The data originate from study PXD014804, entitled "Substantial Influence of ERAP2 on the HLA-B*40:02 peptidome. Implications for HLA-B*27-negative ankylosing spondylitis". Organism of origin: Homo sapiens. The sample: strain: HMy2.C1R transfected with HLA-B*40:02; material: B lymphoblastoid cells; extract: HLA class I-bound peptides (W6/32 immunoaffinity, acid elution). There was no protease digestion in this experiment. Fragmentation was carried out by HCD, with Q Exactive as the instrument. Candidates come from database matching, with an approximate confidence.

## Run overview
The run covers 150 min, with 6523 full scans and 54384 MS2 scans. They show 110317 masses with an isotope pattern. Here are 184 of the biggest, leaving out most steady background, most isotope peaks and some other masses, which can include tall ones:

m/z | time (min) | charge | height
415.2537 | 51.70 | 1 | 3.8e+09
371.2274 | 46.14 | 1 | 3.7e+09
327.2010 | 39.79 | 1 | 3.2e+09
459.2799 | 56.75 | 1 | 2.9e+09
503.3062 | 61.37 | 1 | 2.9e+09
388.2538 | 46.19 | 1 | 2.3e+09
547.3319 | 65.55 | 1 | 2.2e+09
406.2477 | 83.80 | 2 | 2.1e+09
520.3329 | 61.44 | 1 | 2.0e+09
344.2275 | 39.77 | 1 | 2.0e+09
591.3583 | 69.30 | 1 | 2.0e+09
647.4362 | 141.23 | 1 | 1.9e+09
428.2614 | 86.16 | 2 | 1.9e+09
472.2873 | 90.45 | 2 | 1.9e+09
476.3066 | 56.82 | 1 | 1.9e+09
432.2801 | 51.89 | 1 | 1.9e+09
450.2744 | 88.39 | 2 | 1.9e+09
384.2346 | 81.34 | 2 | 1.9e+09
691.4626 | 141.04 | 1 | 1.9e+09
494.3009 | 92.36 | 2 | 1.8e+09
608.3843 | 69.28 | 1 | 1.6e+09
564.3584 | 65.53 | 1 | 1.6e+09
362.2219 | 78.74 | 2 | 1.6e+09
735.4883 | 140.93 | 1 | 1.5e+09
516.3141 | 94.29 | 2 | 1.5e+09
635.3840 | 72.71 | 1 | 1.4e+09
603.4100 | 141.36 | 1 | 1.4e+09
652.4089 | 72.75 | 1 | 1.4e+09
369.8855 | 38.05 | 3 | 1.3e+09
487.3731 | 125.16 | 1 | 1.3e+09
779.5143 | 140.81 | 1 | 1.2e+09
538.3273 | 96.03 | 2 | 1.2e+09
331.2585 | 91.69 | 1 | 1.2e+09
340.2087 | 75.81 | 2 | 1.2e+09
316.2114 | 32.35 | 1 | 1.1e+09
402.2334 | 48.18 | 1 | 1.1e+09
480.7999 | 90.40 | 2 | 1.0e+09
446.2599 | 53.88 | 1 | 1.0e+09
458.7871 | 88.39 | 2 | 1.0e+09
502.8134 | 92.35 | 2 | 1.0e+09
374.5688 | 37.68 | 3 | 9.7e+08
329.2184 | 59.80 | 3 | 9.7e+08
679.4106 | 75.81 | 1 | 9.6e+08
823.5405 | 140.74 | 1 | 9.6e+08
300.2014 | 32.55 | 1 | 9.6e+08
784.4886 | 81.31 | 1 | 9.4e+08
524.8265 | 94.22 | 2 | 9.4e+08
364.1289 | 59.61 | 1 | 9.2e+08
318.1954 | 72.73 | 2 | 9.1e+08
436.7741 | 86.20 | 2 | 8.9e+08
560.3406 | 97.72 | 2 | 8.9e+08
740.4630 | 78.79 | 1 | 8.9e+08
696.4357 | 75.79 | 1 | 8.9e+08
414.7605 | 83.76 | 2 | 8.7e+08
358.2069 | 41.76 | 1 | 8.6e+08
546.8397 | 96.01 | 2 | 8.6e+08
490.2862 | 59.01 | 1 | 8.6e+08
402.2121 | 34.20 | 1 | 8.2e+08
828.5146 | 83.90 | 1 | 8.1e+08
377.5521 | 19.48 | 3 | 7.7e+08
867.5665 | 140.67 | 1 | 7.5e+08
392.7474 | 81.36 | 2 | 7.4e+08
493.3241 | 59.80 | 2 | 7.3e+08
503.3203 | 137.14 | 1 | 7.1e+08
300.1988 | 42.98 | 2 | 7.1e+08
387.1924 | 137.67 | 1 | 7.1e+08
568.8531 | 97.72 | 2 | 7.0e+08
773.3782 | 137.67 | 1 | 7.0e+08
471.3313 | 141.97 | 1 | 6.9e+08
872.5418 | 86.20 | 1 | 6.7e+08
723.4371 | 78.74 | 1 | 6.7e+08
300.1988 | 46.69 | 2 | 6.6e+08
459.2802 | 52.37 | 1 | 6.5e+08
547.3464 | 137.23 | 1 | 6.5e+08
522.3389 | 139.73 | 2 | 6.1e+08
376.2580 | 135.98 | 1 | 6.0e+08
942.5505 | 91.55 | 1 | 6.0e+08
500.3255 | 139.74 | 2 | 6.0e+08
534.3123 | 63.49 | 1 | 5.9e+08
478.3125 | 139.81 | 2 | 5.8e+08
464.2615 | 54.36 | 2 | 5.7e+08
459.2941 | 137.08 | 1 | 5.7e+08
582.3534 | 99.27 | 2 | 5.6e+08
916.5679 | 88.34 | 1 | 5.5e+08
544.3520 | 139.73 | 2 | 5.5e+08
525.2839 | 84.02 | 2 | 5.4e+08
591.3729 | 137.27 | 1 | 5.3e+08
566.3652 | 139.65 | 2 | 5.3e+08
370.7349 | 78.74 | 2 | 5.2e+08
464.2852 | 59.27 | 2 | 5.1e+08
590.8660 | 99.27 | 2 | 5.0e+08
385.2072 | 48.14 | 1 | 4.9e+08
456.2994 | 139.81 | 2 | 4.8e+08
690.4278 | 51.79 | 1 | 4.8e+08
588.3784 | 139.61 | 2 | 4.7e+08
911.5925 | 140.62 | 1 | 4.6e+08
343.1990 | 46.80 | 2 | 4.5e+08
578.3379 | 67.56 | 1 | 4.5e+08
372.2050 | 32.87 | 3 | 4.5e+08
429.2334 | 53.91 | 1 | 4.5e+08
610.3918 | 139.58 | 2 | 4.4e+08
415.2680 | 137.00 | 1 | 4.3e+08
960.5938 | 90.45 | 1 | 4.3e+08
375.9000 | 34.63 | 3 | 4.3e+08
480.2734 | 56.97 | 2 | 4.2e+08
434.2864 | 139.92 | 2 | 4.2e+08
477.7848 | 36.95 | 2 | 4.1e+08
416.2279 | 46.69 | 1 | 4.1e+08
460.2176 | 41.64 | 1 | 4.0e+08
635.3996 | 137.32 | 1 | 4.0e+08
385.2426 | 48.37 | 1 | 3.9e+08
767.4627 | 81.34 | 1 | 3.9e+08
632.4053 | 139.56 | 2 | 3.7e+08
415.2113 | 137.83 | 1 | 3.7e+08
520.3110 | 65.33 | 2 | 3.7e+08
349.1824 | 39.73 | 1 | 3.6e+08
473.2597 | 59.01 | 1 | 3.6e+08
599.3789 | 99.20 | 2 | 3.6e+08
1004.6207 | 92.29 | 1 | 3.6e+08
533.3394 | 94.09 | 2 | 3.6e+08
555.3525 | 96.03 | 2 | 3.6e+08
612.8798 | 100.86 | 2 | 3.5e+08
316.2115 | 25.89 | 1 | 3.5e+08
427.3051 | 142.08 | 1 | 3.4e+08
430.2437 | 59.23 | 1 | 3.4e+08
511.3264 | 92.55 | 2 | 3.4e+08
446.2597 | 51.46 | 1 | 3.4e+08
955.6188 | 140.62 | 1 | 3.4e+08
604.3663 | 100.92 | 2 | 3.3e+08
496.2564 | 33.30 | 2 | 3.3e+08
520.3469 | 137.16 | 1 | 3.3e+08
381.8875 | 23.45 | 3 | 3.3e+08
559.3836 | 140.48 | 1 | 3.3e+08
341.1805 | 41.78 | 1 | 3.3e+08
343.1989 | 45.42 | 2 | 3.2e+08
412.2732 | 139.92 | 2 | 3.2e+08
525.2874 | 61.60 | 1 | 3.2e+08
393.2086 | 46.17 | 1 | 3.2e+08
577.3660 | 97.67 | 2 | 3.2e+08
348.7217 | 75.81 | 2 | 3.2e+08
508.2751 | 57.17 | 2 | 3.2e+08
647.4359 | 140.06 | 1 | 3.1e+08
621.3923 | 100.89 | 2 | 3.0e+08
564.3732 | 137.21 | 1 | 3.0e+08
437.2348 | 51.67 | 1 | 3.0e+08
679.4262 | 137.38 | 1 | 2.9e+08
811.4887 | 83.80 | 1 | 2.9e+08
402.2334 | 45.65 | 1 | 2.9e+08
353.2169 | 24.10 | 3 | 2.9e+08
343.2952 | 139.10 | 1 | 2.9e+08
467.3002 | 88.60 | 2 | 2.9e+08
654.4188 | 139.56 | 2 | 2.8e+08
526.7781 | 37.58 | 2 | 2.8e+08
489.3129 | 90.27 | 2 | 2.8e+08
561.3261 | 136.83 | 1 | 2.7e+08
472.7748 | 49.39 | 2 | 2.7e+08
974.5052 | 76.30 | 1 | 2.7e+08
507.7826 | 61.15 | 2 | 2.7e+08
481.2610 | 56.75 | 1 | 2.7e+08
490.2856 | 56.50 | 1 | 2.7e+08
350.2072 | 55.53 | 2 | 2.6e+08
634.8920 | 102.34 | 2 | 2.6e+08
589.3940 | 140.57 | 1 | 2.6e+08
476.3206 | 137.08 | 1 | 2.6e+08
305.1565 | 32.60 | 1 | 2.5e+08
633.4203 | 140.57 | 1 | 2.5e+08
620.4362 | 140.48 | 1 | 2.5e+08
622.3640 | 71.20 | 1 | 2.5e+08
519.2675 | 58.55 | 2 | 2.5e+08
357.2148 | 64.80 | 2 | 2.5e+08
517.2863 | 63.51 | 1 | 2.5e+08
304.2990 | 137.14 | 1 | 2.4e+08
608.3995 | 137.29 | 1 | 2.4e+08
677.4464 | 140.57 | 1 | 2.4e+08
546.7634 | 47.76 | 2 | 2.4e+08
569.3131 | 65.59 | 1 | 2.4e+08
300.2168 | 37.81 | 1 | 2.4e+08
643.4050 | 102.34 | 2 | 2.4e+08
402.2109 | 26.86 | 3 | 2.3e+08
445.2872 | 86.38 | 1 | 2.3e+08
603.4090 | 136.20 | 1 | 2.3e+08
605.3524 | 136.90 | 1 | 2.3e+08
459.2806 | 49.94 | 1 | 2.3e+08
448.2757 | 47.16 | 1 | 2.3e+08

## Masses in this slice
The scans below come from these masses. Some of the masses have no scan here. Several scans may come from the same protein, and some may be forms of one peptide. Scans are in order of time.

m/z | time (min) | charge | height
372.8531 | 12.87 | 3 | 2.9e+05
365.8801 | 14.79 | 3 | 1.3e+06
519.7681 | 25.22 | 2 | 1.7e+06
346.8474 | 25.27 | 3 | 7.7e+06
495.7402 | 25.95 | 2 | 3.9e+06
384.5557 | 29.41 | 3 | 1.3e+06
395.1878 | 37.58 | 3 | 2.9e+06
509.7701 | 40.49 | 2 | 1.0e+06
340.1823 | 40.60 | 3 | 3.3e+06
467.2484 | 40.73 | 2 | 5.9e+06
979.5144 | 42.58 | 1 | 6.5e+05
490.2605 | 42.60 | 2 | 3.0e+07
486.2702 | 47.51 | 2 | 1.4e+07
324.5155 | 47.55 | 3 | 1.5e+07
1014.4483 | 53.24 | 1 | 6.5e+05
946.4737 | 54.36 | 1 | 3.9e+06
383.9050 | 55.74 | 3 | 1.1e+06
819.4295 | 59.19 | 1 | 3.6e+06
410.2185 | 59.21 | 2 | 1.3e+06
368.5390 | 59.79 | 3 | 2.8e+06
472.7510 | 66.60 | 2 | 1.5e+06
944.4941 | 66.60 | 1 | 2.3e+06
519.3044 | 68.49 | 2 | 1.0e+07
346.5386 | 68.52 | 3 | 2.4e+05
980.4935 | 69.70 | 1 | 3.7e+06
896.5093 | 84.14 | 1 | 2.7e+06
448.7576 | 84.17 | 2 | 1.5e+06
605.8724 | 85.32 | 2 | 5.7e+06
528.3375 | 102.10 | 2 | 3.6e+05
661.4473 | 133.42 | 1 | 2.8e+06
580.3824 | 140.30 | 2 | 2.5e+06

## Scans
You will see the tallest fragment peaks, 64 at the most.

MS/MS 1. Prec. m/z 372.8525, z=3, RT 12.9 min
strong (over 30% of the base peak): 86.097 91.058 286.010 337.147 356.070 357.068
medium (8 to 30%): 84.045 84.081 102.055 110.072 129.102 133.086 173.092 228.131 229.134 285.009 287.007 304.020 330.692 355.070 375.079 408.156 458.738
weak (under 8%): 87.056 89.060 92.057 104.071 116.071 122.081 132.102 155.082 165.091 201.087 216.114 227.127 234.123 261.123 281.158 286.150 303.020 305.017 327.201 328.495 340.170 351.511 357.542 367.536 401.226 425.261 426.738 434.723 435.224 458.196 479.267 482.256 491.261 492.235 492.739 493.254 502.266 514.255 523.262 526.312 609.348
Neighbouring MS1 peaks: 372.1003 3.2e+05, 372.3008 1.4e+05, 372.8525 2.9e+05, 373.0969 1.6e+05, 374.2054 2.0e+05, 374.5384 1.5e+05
Assigned peaks:
imm(E-18) 84.045
imm(K-17) 84.081
imm(L/I) 86.097
imm(E) 102.055
imm(H) 110.072
y1 132.102
a2 173.092
b2 201.087
y6^2 401.226
y3 425.261
y7-64^2 426.738
y7^2 458.738
y8-64^2 491.261
y8-18^2 514.255
y8^2 523.262
y4 526.312
y5-64 609.348
First choice: AEDKM[+15.9949]THRI (75%)
Protein: G patch domain and ankyrin repeat-containing protein 1 (GPANK1, O95872), if the peptide is right

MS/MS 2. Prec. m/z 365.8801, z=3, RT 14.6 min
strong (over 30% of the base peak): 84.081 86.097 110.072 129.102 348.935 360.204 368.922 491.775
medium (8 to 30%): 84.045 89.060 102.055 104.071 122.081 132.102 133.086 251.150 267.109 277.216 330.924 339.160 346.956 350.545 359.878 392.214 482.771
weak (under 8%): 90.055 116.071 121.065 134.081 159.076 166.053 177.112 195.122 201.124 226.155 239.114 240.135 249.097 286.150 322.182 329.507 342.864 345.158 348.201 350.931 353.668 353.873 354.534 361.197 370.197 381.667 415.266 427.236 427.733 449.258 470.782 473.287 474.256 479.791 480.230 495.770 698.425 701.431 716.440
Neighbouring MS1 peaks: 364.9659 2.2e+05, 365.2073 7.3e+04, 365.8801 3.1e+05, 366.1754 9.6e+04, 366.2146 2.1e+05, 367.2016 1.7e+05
Assigned peaks:
imm(E-18) 84.045
imm(K-17) 84.081
imm(L/I) 86.097
imm(E) 102.055
imm(H) 110.072
y1 132.102
a2 239.114
b2-18 249.097
b2 267.109
prec-18^3 359.878
prec-17^3 360.204
b6^2 370.197
y7^2 415.266
y8-18^2 470.782
int KTSR 473.287
b8-17^2 474.256
y8^2 479.791
b8^2 482.771
y6 701.431
First choice: HEKTSRPKL (98%)
Protein: Serine/threonine-protein kinase WNK1 (WNK1, Q9H4A3)

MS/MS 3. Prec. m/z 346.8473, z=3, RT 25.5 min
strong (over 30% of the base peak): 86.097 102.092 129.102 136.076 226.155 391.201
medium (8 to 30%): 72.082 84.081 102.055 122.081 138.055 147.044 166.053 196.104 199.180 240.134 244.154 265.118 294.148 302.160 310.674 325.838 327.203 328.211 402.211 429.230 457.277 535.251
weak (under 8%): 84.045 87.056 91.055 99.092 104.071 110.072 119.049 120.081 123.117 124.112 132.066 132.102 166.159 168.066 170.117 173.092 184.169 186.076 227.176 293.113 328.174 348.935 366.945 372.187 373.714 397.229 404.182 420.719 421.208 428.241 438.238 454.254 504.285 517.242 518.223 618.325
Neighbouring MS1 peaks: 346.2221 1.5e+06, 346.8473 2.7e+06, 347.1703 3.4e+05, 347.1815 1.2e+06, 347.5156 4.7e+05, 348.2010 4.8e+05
Assigned peaks:
imm(E-18) 84.045
imm(K-17) 84.081
imm(L/I) 86.097
imm(N) 87.056
imm(E) 102.055
imm(Y) 136.076
y1 166.053
y3^2 196.104
int PK 226.155
a2 265.118
b2 293.113
y2 294.148
y3-64 327.203
int EKN 372.187
y6^2 373.714
y3 391.201
b3-17 404.182
b3 421.208
b7-18^2 428.241
y7-18^2 429.230
y7^2 438.238
y4 504.285
b4-18 517.242
b4-17 518.223
b4 535.251
y5 618.325
First choice: YEKNLPKM[+15.9949] (99%)
Protein: Arf-GAP with coiled-coil, ANK repeat and PH domain-containing protein 2 (ACAP2, Q15057)

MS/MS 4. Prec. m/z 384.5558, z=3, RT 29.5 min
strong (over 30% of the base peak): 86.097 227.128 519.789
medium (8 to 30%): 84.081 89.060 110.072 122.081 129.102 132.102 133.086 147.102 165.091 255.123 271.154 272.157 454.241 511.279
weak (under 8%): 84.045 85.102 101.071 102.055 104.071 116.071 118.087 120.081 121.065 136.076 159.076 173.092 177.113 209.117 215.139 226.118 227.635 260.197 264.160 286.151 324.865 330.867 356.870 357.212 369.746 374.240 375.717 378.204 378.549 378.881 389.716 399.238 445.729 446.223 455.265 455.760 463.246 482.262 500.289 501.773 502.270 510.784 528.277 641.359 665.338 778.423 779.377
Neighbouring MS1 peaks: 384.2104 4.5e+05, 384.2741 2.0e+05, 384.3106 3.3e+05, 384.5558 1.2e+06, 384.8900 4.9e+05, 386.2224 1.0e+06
Assigned peaks:
imm(E-18) 84.045
imm(K-17) 84.081
imm(L/I) 86.097
imm(E) 102.055
imm(H) 110.072
y1 132.102
a2 215.139
y2 260.197
int ER 286.151
y3-17 357.212
y3 374.240
prec-18^3 378.549
prec-17^3 378.881
b6^2 389.716
b3 399.238
y7^2 455.265
b8-18^2 501.773
b8-17^2 502.270
b8^2 510.784
y8-17^2 511.279
y8^2 519.789
int ERIE 528.277
b5 641.359
b6 778.423
First choice: IERIEHNKL (99%)
Protein: Mis18-binding protein 1 (MIS18BP1, Q6P0N0)

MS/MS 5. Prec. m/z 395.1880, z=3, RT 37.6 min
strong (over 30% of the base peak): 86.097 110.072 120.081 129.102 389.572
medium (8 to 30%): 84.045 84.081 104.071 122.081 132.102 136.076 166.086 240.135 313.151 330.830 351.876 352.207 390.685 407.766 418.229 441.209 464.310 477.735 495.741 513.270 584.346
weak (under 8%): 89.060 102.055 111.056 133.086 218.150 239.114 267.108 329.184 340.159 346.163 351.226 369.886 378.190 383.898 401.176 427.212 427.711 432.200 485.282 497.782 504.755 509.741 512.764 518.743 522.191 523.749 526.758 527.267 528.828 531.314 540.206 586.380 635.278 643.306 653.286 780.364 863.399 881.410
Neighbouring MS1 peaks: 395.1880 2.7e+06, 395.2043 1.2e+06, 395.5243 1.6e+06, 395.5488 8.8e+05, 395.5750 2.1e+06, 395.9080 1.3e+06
Assigned peaks:
imm(E-18) 84.045
imm(L/I) 86.097
imm(E) 102.055
imm(H) 110.072
imm(F) 120.081
y1 166.086
a2 239.114
b2 267.108
b6^2 390.685
b7-18^2 432.200
b7^2 441.209
b8^2 509.741
y8^2 523.749
b6 780.364
b7-18 863.399
b7 881.410
First choice: HERLEDTHF (99%)
Protein: Interferon regulatory factor 2-binding protein 2 (IRF2BP2, Q7Z5L9) (or a close relative)

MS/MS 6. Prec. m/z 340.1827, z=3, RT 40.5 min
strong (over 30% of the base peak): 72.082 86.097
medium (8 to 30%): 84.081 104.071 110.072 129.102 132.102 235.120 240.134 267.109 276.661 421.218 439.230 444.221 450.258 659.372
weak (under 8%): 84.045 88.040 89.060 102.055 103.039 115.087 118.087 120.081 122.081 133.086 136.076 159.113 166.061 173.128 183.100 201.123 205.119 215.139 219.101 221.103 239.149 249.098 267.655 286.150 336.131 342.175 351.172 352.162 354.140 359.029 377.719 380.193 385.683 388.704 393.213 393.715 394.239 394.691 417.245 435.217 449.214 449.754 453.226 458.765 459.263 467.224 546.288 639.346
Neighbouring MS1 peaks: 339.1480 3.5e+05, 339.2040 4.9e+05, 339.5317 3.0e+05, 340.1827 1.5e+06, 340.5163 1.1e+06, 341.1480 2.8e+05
Assigned peaks:
imm(V) 72.082
imm(E-18) 84.045
imm(L/I) 86.097
imm(E) 102.055
imm(H) 110.072
y1 118.087
int SL-28 173.128
int SL 201.123
y2 205.119
a2 215.139
int PH 235.120
int EH-18 249.098
int EH 267.109
y5-18^2 267.655
y5^2 276.661
int EHS-18 336.131
y3 342.175
int EHS 354.140
b3 380.193
y7^2 388.704
y4-18 421.218
y4 439.230
y8-18^2 444.221
b4-18 449.214
y8^2 453.226
b4 467.224
y6 639.346
First choice: LEHSLPHSV (99%)
Protein: Uncharacterized protein C15orf39 (C15orf39, Q6ZRI6)

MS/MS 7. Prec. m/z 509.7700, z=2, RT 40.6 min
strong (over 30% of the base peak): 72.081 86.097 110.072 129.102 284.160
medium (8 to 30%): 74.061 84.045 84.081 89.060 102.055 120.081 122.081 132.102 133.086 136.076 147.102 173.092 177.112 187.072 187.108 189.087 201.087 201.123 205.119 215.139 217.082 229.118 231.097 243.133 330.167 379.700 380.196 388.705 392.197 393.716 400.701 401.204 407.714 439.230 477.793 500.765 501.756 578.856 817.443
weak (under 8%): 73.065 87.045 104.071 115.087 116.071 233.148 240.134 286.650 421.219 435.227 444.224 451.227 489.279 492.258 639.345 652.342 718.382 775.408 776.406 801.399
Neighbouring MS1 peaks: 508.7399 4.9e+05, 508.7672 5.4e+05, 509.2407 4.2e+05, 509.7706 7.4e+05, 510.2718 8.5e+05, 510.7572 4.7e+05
The same neutral mass as scan 6, in a different charge state and at about the same time. The peaks in common include that scan's b3, y2, y4, y6 and y7^2.
Assigned peaks:
imm(V) 72.081
imm(E-18) 84.045
imm(L/I) 86.097
imm(E) 102.055
imm(H) 110.072
y2-18 187.108
int SL 201.123
y2 205.119
a2 215.139
b2 243.133
y7-18^2 379.700
b3 380.196
y7^2 388.705
b7^2 407.714
y4-18 421.219
y4 439.230
y8-18^2 444.224
b8^2 451.227
prec-18^2 500.765
y6 639.345
y7 776.406
First choice: LEHSLPHSV (99%)
Protein: Uncharacterized protein C15orf39 (C15orf39, Q6ZRI6)

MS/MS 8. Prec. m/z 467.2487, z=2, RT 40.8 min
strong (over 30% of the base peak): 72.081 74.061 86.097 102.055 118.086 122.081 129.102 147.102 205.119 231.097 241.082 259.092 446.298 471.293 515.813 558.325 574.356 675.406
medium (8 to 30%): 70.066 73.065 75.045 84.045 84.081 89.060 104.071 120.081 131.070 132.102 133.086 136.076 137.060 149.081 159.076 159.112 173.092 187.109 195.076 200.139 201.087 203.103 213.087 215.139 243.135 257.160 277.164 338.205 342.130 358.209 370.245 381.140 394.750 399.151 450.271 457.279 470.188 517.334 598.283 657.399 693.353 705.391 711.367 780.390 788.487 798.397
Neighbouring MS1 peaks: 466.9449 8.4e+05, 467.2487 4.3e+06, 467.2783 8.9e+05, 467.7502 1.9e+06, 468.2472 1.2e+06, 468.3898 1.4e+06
Assigned peaks:
imm(V) 72.081
imm(T) 74.061
imm(E-18) 84.045
imm(K-17) 84.081
imm(L/I) 86.097
a1 102.055
y1 118.086
int TG 159.076
y2-18 187.109
int AK 200.139
y2 205.119
y4-17^2 215.139
a2 231.097
b2-18 241.082
int GAK 257.160
b2 259.092
y7^2 338.205
b3-18 342.130
int TGAK 358.209
int GAKI 370.245
b4-18 399.151
y4 446.298
b5-18 470.188
y5 517.334
y6 574.356
b6-18 598.283
y7-18 657.399
y7 675.406
b7-18 711.367
b8-18 798.397
First choice: EETGAKISV (99%)
Protein: KH domain-containing, RNA-binding, signal transduction-associated protein 1 (KHDRBS1, Q07666)

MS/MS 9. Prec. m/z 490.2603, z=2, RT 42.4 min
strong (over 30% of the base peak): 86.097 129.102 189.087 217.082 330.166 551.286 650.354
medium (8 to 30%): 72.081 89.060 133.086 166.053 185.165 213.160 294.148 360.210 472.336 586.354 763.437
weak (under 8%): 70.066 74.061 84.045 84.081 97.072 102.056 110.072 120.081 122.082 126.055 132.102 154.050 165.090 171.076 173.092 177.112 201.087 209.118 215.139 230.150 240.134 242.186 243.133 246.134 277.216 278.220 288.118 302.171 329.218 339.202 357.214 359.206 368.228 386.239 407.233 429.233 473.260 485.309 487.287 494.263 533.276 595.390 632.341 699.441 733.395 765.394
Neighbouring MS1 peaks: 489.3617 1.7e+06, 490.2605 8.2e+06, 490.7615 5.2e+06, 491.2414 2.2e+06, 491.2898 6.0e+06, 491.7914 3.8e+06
Assigned peaks:
imm(V) 72.081
imm(E-18) 84.045
imm(K-17) 84.081
imm(L/I) 86.097
imm(E) 102.056
y1 166.053
int IV-28 185.165
a2 189.087
int IV 213.160
int EI-28 215.139
b2 217.082
y2-64 230.150
int IK 242.186
int EI 243.133
y2 294.148
a3 302.171
int SIK 329.218
b3 330.166
int IVGS 357.214
int GSIK 386.239
y3 407.233
b4 429.233
y5-64 487.287
y4 494.263
y5-18 533.276
y5 551.286
y6-64 586.354
y6-18 632.341
y6 650.354
y7-64 699.441
y7 763.437
First choice: SEIVGSIKM[+15.9949] (99%)
Protein: AP-1 complex subunit mu-1 (AP1M1, Q9BXS5)

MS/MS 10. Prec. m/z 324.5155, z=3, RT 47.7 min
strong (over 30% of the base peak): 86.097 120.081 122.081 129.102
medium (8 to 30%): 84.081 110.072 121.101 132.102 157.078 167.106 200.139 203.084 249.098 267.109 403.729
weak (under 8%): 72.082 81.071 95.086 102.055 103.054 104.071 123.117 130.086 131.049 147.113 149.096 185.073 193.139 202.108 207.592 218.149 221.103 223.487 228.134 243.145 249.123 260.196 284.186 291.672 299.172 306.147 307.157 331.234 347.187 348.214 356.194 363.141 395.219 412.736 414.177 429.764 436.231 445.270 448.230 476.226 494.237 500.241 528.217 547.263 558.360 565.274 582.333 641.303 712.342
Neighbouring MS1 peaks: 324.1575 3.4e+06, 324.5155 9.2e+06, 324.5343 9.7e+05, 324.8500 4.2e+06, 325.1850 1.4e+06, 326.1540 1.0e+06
Assigned peaks:
imm(K-17) 84.081
imm(L/I) 86.097
imm(E) 102.055
imm(H) 110.072
imm(F) 120.081
y1 132.102
int AK 200.139
b3^2 207.592
int GGL 228.134
int EH-18 249.098
a2 249.123
y2 260.196
int EH 267.109
int GGLA 299.172
y3 331.234
y7^2 348.214
y8-18^2 403.729
y8^2 412.736
b3 414.177
b5 528.217
y6 558.360
b6 641.303
b7 712.342
First choice: FEHGGLAKL (99%)
Protein: Protein bicaudal D homolog 2 (BICD2, Q8TD16)

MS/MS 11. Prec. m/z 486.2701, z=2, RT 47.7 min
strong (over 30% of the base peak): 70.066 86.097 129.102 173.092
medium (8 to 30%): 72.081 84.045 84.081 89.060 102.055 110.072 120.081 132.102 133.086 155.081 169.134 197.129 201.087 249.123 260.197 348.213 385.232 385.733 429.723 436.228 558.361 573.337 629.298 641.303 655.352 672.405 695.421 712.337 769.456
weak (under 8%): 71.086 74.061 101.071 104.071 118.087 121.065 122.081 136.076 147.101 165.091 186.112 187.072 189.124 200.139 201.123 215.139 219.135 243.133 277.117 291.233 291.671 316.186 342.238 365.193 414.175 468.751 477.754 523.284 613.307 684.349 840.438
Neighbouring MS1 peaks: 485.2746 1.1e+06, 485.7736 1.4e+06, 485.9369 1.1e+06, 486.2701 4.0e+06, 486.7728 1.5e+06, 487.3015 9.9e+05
The same neutral mass as scan 10, at another charge and at about the same time. Recurring here: scan 10's b3, b6, b7, y1, y2, y6 and y7^2.
Assigned peaks:
imm(E-18) 84.045
imm(K-17) 84.081
imm(L/I) 86.097
imm(E) 102.055
imm(H) 110.072
imm(F) 120.081
y1 132.102
a2 249.123
y2 260.197
b2 277.117
y7^2 348.213
int HGGL 365.193
b3 414.175
prec-17^2 477.754
y6 558.361
a6 613.307
b6 641.303
a7 684.349
y7 695.421
b7 712.337
b8 840.438
First choice: FEHGGLAKL (99%)
Protein: Protein bicaudal D homolog 2 (BICD2, Q8TD16)

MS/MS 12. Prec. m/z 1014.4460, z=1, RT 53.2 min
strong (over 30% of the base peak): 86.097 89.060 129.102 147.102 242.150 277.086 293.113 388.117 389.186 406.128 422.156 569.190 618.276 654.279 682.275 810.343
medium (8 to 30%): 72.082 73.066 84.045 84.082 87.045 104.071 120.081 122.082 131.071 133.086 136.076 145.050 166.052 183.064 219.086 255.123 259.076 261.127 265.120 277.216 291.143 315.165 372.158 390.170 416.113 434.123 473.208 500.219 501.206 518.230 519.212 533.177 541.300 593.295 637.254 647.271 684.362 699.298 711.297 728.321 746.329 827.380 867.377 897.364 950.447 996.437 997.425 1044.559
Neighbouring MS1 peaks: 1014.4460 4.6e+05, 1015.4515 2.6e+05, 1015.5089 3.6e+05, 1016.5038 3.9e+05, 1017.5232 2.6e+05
Assigned peaks:
imm(V) 72.082
imm(E-18) 84.045
imm(L/I) 86.097
imm(Y) 136.076
a2 265.120
b2 293.113
y3-18 315.165
int EM[+15.9949]L-18 372.158
int EEM[+15.9949]-18 388.117
int M[+15.9949]LQ 389.186
int EM[+15.9949]L 390.170
int EEM[+15.9949] 406.128
b3 422.156
int EM[+15.9949]LQ 518.230
int EEM[+15.9949]L 519.212
b4 569.190
y5 593.295
b5-64 618.276
a5 654.279
b5 682.275
b6 810.343
b7 897.364
prec-64 950.447
prec-18 996.437
prec-17 997.425
First choice: YEEM[+15.9949]LQSV (99%)
Protein: Exocyst complex component 1 (EXOC1, Q9NV70)

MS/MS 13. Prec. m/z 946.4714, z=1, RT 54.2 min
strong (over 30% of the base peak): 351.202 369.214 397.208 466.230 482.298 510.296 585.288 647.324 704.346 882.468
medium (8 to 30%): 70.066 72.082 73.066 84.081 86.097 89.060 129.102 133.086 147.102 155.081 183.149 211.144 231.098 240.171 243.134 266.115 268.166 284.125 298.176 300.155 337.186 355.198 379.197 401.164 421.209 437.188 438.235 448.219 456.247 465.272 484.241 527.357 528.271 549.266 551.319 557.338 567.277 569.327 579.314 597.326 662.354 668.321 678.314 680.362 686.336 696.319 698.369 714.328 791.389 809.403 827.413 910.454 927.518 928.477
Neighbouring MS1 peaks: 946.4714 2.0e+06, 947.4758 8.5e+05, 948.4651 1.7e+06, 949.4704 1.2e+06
Assigned peaks:
imm(P) 70.066
imm(L/I) 86.097
y2-18 231.098
b2 243.134
int EGP-18 266.115
int GPL 268.166
int EGP 284.125
int PLS 298.176
b3 300.155
int GPLS 355.198
a4 369.214
b4-18 379.197
b4 397.208
y4 437.188
a5 482.298
b5 510.296
int PLSTE 528.271
a6 569.327
b6-18 579.314
b6 597.326
y6 647.324
b7-18 680.362
y7-18 686.336
b7 698.369
y7 704.346
b8-18 809.403
b8 827.413
First choice: IEGPLSTET (99%)
Protein: Proteasome subunit beta type-4 (PSMB4, P28070)

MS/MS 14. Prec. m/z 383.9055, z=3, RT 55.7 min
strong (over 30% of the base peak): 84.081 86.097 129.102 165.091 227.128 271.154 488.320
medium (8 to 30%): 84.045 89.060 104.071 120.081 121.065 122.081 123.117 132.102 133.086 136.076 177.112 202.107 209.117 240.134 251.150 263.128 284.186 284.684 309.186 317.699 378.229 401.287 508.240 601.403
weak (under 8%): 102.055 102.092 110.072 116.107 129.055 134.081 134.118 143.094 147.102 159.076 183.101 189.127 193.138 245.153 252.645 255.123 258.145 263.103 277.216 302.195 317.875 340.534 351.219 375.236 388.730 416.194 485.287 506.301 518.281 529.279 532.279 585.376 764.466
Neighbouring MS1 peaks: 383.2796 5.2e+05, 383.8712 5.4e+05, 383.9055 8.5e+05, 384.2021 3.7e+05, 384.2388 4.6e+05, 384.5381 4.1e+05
Assigned peaks:
imm(E-18) 84.045
imm(K-17) 84.081
imm(L/I) 86.097
imm(E) 102.055
b2-17^2 121.065
y1 132.102
imm(Y) 136.076
b2-18 240.134
b2 258.145
prec-17^3 378.229
y3 401.287
y4 488.320
b4-17 532.279
y5 601.403
y6 764.466
First choice: KEKYISLRL (99%)
Protein: GRIP and coiled-coil domain-containing protein 1 (GCC1, Q96CN9)

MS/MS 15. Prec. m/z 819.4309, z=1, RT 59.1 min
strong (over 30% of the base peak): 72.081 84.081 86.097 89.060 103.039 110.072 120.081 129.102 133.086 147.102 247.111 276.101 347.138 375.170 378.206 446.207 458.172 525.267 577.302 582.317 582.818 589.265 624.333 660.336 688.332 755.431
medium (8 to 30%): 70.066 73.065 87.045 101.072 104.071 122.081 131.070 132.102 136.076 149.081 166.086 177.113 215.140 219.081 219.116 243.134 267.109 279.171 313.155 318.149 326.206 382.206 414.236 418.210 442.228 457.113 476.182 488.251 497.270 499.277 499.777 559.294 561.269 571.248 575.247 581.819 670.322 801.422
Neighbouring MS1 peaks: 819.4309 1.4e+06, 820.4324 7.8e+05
Assigned peaks:
imm(V) 72.081
imm(L/I) 86.097
y1 132.102
a2 215.140
b2 243.134
int GAM[+15.9949] 276.101
int AM[+15.9949]V 318.149
int AGAM[+15.9949] 347.138
int GAM[+15.9949]V 375.170
y3 378.206
a5 414.236
b5 442.228
b6-64 525.267
a6 561.269
b6-18 571.248
y6 577.302
b6 589.265
b7-64 624.333
a7 660.336
b7-18 670.322
b7 688.332
prec-64 755.431
prec-18 801.422
First choice: LEAGAM[+15.9949]VL (98%)
Protein: DNA replication licensing factor MCM3 (MCM3, P25205)

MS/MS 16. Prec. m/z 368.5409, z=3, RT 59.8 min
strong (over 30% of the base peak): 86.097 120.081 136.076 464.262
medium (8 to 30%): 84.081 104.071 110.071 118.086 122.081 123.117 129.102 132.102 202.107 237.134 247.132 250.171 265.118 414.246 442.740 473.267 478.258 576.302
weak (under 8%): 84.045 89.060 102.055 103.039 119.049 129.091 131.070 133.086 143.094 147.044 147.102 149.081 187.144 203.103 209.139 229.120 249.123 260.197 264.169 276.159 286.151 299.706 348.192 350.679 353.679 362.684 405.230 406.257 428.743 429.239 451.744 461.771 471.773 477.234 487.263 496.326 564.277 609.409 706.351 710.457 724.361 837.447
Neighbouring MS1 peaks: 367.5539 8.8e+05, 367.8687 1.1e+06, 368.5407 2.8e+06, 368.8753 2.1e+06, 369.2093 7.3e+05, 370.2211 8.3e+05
Assigned peaks:
imm(E-18) 84.045
imm(K-17) 84.081
imm(L/I) 86.097
imm(E) 102.055
imm(H) 110.071
y1 132.102
imm(Y) 136.076
y2 260.197
a2 265.118
y7^2 406.257
y8-18^2 461.771
y4 496.326
y5 609.409
y6 710.457
First choice: YETTLHVKL (99%)
Protein: Integrin alpha-4 (ITGA4, P13612)

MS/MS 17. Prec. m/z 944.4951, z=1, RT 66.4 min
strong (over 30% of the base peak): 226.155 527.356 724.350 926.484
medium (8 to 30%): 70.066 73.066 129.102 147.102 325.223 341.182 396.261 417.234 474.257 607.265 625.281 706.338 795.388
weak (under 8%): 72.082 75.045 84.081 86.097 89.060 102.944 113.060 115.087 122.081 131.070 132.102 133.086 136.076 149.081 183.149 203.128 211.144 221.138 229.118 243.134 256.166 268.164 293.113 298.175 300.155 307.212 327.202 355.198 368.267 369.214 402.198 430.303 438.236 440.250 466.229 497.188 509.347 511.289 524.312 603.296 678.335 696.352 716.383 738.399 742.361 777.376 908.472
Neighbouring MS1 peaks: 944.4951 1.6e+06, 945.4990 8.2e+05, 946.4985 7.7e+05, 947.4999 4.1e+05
Assigned peaks:
imm(P) 70.066
imm(V) 72.082
imm(L/I) 86.097
b2 229.118
int GPL 268.164
int PLS 298.175
int IEG 300.155
int GPLS 355.198
y4 417.234
y5 474.257
y6 603.296
y7 716.383
b7 738.399
prec-18 926.484
First choice: VEIEGPLST (95%)
Protein: Proteasome subunit beta type-4 (PSMB4, P28070)

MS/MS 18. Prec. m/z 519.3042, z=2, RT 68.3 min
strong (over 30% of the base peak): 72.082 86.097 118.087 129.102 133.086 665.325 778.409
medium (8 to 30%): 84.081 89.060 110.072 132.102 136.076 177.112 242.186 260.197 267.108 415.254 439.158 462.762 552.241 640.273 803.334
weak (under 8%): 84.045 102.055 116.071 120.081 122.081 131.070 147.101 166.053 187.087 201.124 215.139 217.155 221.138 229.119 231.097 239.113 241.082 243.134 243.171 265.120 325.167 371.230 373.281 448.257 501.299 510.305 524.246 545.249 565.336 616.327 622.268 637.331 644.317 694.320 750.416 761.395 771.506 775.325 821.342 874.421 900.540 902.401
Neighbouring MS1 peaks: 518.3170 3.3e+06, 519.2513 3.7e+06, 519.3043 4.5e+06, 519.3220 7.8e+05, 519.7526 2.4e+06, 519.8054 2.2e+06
Assigned peaks:
imm(E-18) 84.045
imm(K-17) 84.081
imm(L/I) 86.097
imm(E) 102.055
imm(H) 110.072
y1 132.102
a2 239.113
y2-18 242.186
y2-17 243.171
y2 260.197
b2 267.108
y3 373.281
b4 439.158
a5 524.246
b5 552.241
a6 637.331
b6 665.325
a7 750.416
b7 778.409
y8 900.540
First choice: HEGDIILKI (99%)
Protein: Tight junction protein 2 (TJP2, Q9UDY2)

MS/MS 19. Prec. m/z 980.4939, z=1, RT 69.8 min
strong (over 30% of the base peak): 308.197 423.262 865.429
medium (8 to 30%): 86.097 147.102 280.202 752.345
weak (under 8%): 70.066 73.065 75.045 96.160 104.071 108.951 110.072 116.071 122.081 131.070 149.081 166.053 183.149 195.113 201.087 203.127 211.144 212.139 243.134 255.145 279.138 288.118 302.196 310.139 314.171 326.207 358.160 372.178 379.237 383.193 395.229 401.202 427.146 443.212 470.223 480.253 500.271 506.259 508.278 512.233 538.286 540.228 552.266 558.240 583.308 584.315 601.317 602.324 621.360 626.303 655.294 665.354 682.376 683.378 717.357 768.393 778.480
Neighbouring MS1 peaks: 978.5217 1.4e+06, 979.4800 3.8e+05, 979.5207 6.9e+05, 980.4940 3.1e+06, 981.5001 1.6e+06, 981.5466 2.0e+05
Assigned peaks:
imm(P) 70.066
imm(L/I) 86.097
y1 116.071
int PP 195.113
b2 201.087
y2-18 211.144
int EI 243.134
y3-18 308.197
int DPP 310.139
b3 314.171
y3 326.207
int IED 358.160
int EIE 372.178
y4 423.262
b4 443.212
y5 538.286
b5-18 540.228
b5 558.240
b6 655.294
b7 752.345
b8 865.429
First choice: AEIEDPPIP (99%)
Protein: SWI/SNF complex subunit SMARCC1 (SMARCC1, Q92922)

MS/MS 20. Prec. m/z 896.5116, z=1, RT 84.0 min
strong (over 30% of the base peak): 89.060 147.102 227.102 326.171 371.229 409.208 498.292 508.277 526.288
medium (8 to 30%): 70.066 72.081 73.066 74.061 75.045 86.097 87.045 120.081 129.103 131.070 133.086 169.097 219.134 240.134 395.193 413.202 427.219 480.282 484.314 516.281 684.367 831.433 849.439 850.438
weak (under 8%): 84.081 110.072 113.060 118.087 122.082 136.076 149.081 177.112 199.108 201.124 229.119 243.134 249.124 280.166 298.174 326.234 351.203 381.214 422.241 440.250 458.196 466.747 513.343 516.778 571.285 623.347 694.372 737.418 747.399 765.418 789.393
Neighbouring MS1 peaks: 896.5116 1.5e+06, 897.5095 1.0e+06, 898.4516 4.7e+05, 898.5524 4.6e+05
Assigned peaks:
imm(P) 70.066
imm(V) 72.081
imm(L/I) 86.097
int PA 169.097
a2 199.108
int SL 201.124
b2 227.102
int EV 229.119
int PAA 240.134
a3 298.174
b3 326.171
y4 371.229
b4-18 395.193
b4 413.202
y5 484.314
a5 498.292
b5-18 508.277
b5 526.288
b7 694.372
a8 737.418
b8-18 747.399
b8 765.418
First choice: PEVSLPAAL (99%)
Protein: Immediate early response gene 2 protein (IER2, Q9BTL4)

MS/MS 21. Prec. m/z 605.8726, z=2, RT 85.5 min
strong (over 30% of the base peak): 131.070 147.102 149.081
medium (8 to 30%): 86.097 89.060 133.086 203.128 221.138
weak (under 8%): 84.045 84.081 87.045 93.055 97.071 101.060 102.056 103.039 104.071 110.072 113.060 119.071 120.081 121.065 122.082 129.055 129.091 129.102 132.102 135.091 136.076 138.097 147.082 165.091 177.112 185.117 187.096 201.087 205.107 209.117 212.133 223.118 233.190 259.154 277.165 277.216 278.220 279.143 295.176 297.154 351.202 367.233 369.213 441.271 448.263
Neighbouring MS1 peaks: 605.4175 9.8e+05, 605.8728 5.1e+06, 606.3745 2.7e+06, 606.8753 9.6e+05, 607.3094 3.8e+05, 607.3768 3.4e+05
Assigned peaks: -
First choice: unassigned

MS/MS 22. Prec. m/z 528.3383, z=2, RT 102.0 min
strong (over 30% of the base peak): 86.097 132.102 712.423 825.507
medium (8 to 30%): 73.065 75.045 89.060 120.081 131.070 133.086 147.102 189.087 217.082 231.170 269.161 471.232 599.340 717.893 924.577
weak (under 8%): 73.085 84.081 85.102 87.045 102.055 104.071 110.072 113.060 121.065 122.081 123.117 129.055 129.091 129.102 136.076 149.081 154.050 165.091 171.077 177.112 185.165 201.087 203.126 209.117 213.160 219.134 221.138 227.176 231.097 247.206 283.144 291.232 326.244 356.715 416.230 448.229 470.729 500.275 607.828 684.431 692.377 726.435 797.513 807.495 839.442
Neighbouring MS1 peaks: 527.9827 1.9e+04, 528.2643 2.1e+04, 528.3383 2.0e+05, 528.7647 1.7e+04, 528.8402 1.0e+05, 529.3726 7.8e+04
Assigned peaks:
imm(K-17) 84.081
imm(L/I) 86.097
imm(E) 102.055
y1 132.102
y2-18 213.160
int LL 227.176
y2 231.170
y3-18 326.244
b6^2 356.715
b4 500.275
b5 599.340
a6 684.431
b6 712.423
a7 797.513
b7-18 807.495
b7 825.507
b8 924.577
First choice: KEELVLLVL (98%)
Protein: E3 ubiquitin-protein ligase rififylin (RFFL, Q8WZ73)

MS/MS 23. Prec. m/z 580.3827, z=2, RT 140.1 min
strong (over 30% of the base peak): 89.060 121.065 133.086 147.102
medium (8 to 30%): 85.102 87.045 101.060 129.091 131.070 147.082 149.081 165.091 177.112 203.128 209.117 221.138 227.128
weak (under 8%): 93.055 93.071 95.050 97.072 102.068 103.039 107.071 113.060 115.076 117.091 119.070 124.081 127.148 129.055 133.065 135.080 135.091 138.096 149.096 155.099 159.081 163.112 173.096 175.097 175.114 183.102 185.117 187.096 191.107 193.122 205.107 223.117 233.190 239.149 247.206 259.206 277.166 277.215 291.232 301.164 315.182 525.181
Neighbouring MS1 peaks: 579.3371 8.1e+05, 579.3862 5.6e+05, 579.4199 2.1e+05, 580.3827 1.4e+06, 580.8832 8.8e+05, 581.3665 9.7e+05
Assigned peaks: -
First choice: no confident match

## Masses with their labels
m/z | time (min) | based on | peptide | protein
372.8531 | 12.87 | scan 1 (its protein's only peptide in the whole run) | AEDKM[+15.9949]THRI (uncertain) | GPANK1, if the peptide is right (rests on one peptide)
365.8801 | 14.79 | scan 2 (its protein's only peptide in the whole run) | HEKTSRPKL | WNK1 (rests on one peptide)
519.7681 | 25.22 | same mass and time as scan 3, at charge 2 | YEKNLPKM[+15.9949] | ACAP2
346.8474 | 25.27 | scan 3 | YEKNLPKM[+15.9949] | ACAP2
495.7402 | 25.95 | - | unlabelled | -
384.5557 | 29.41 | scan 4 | IERIEHNKL | MIS18BP1
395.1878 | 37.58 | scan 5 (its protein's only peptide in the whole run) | HERLEDTHF | IRF2BP2 (or a close relative) (rests on one peptide)
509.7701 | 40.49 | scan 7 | LEHSLPHSV | C15orf39
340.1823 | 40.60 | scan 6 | LEHSLPHSV | C15orf39
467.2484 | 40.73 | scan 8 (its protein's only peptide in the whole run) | EETGAKISV | KHDRBS1 (rests on one peptide)
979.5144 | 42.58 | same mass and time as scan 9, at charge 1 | SEIVGSIKM[+15.9949] | AP1M1
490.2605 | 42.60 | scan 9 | SEIVGSIKM[+15.9949] | AP1M1
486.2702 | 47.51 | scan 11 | FEHGGLAKL | BICD2
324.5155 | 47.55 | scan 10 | FEHGGLAKL | BICD2
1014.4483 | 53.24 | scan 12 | YEEM[+15.9949]LQSV | EXOC1
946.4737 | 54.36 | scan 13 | IEGPLSTET | PSMB4
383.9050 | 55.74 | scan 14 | KEKYISLRL | GCC1
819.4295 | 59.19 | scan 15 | LEAGAM[+15.9949]VL | MCM3
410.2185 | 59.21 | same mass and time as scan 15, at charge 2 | LEAGAM[+15.9949]VL | MCM3
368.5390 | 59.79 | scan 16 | YETTLHVKL | ITGA4
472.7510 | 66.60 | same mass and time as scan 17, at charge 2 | VEIEGPLST | PSMB4
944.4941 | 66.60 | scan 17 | VEIEGPLST | PSMB4
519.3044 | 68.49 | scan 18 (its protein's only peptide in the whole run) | HEGDIILKI | TJP2 (rests on one peptide)
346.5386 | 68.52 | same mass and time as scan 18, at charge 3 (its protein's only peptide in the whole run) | HEGDIILKI | TJP2 (rests on one peptide)
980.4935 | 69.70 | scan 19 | AEIEDPPIP | SMARCC1
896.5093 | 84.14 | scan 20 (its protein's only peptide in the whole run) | PEVSLPAAL | IER2 (rests on one peptide)
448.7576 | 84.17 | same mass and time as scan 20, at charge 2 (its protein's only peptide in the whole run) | PEVSLPAAL | IER2 (rests on one peptide)
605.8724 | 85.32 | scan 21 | unlabelled | -
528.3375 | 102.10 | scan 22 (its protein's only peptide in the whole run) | KEELVLLVL | RFFL (rests on one peptide)
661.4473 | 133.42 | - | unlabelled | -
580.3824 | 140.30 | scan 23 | unlabelled | -

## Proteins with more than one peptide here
- Scans 13 and 17: 2 peptides of Proteasome subunit beta type-4 (PSMB4, P28070). These scans cover residues 242-252 of its 264 residues.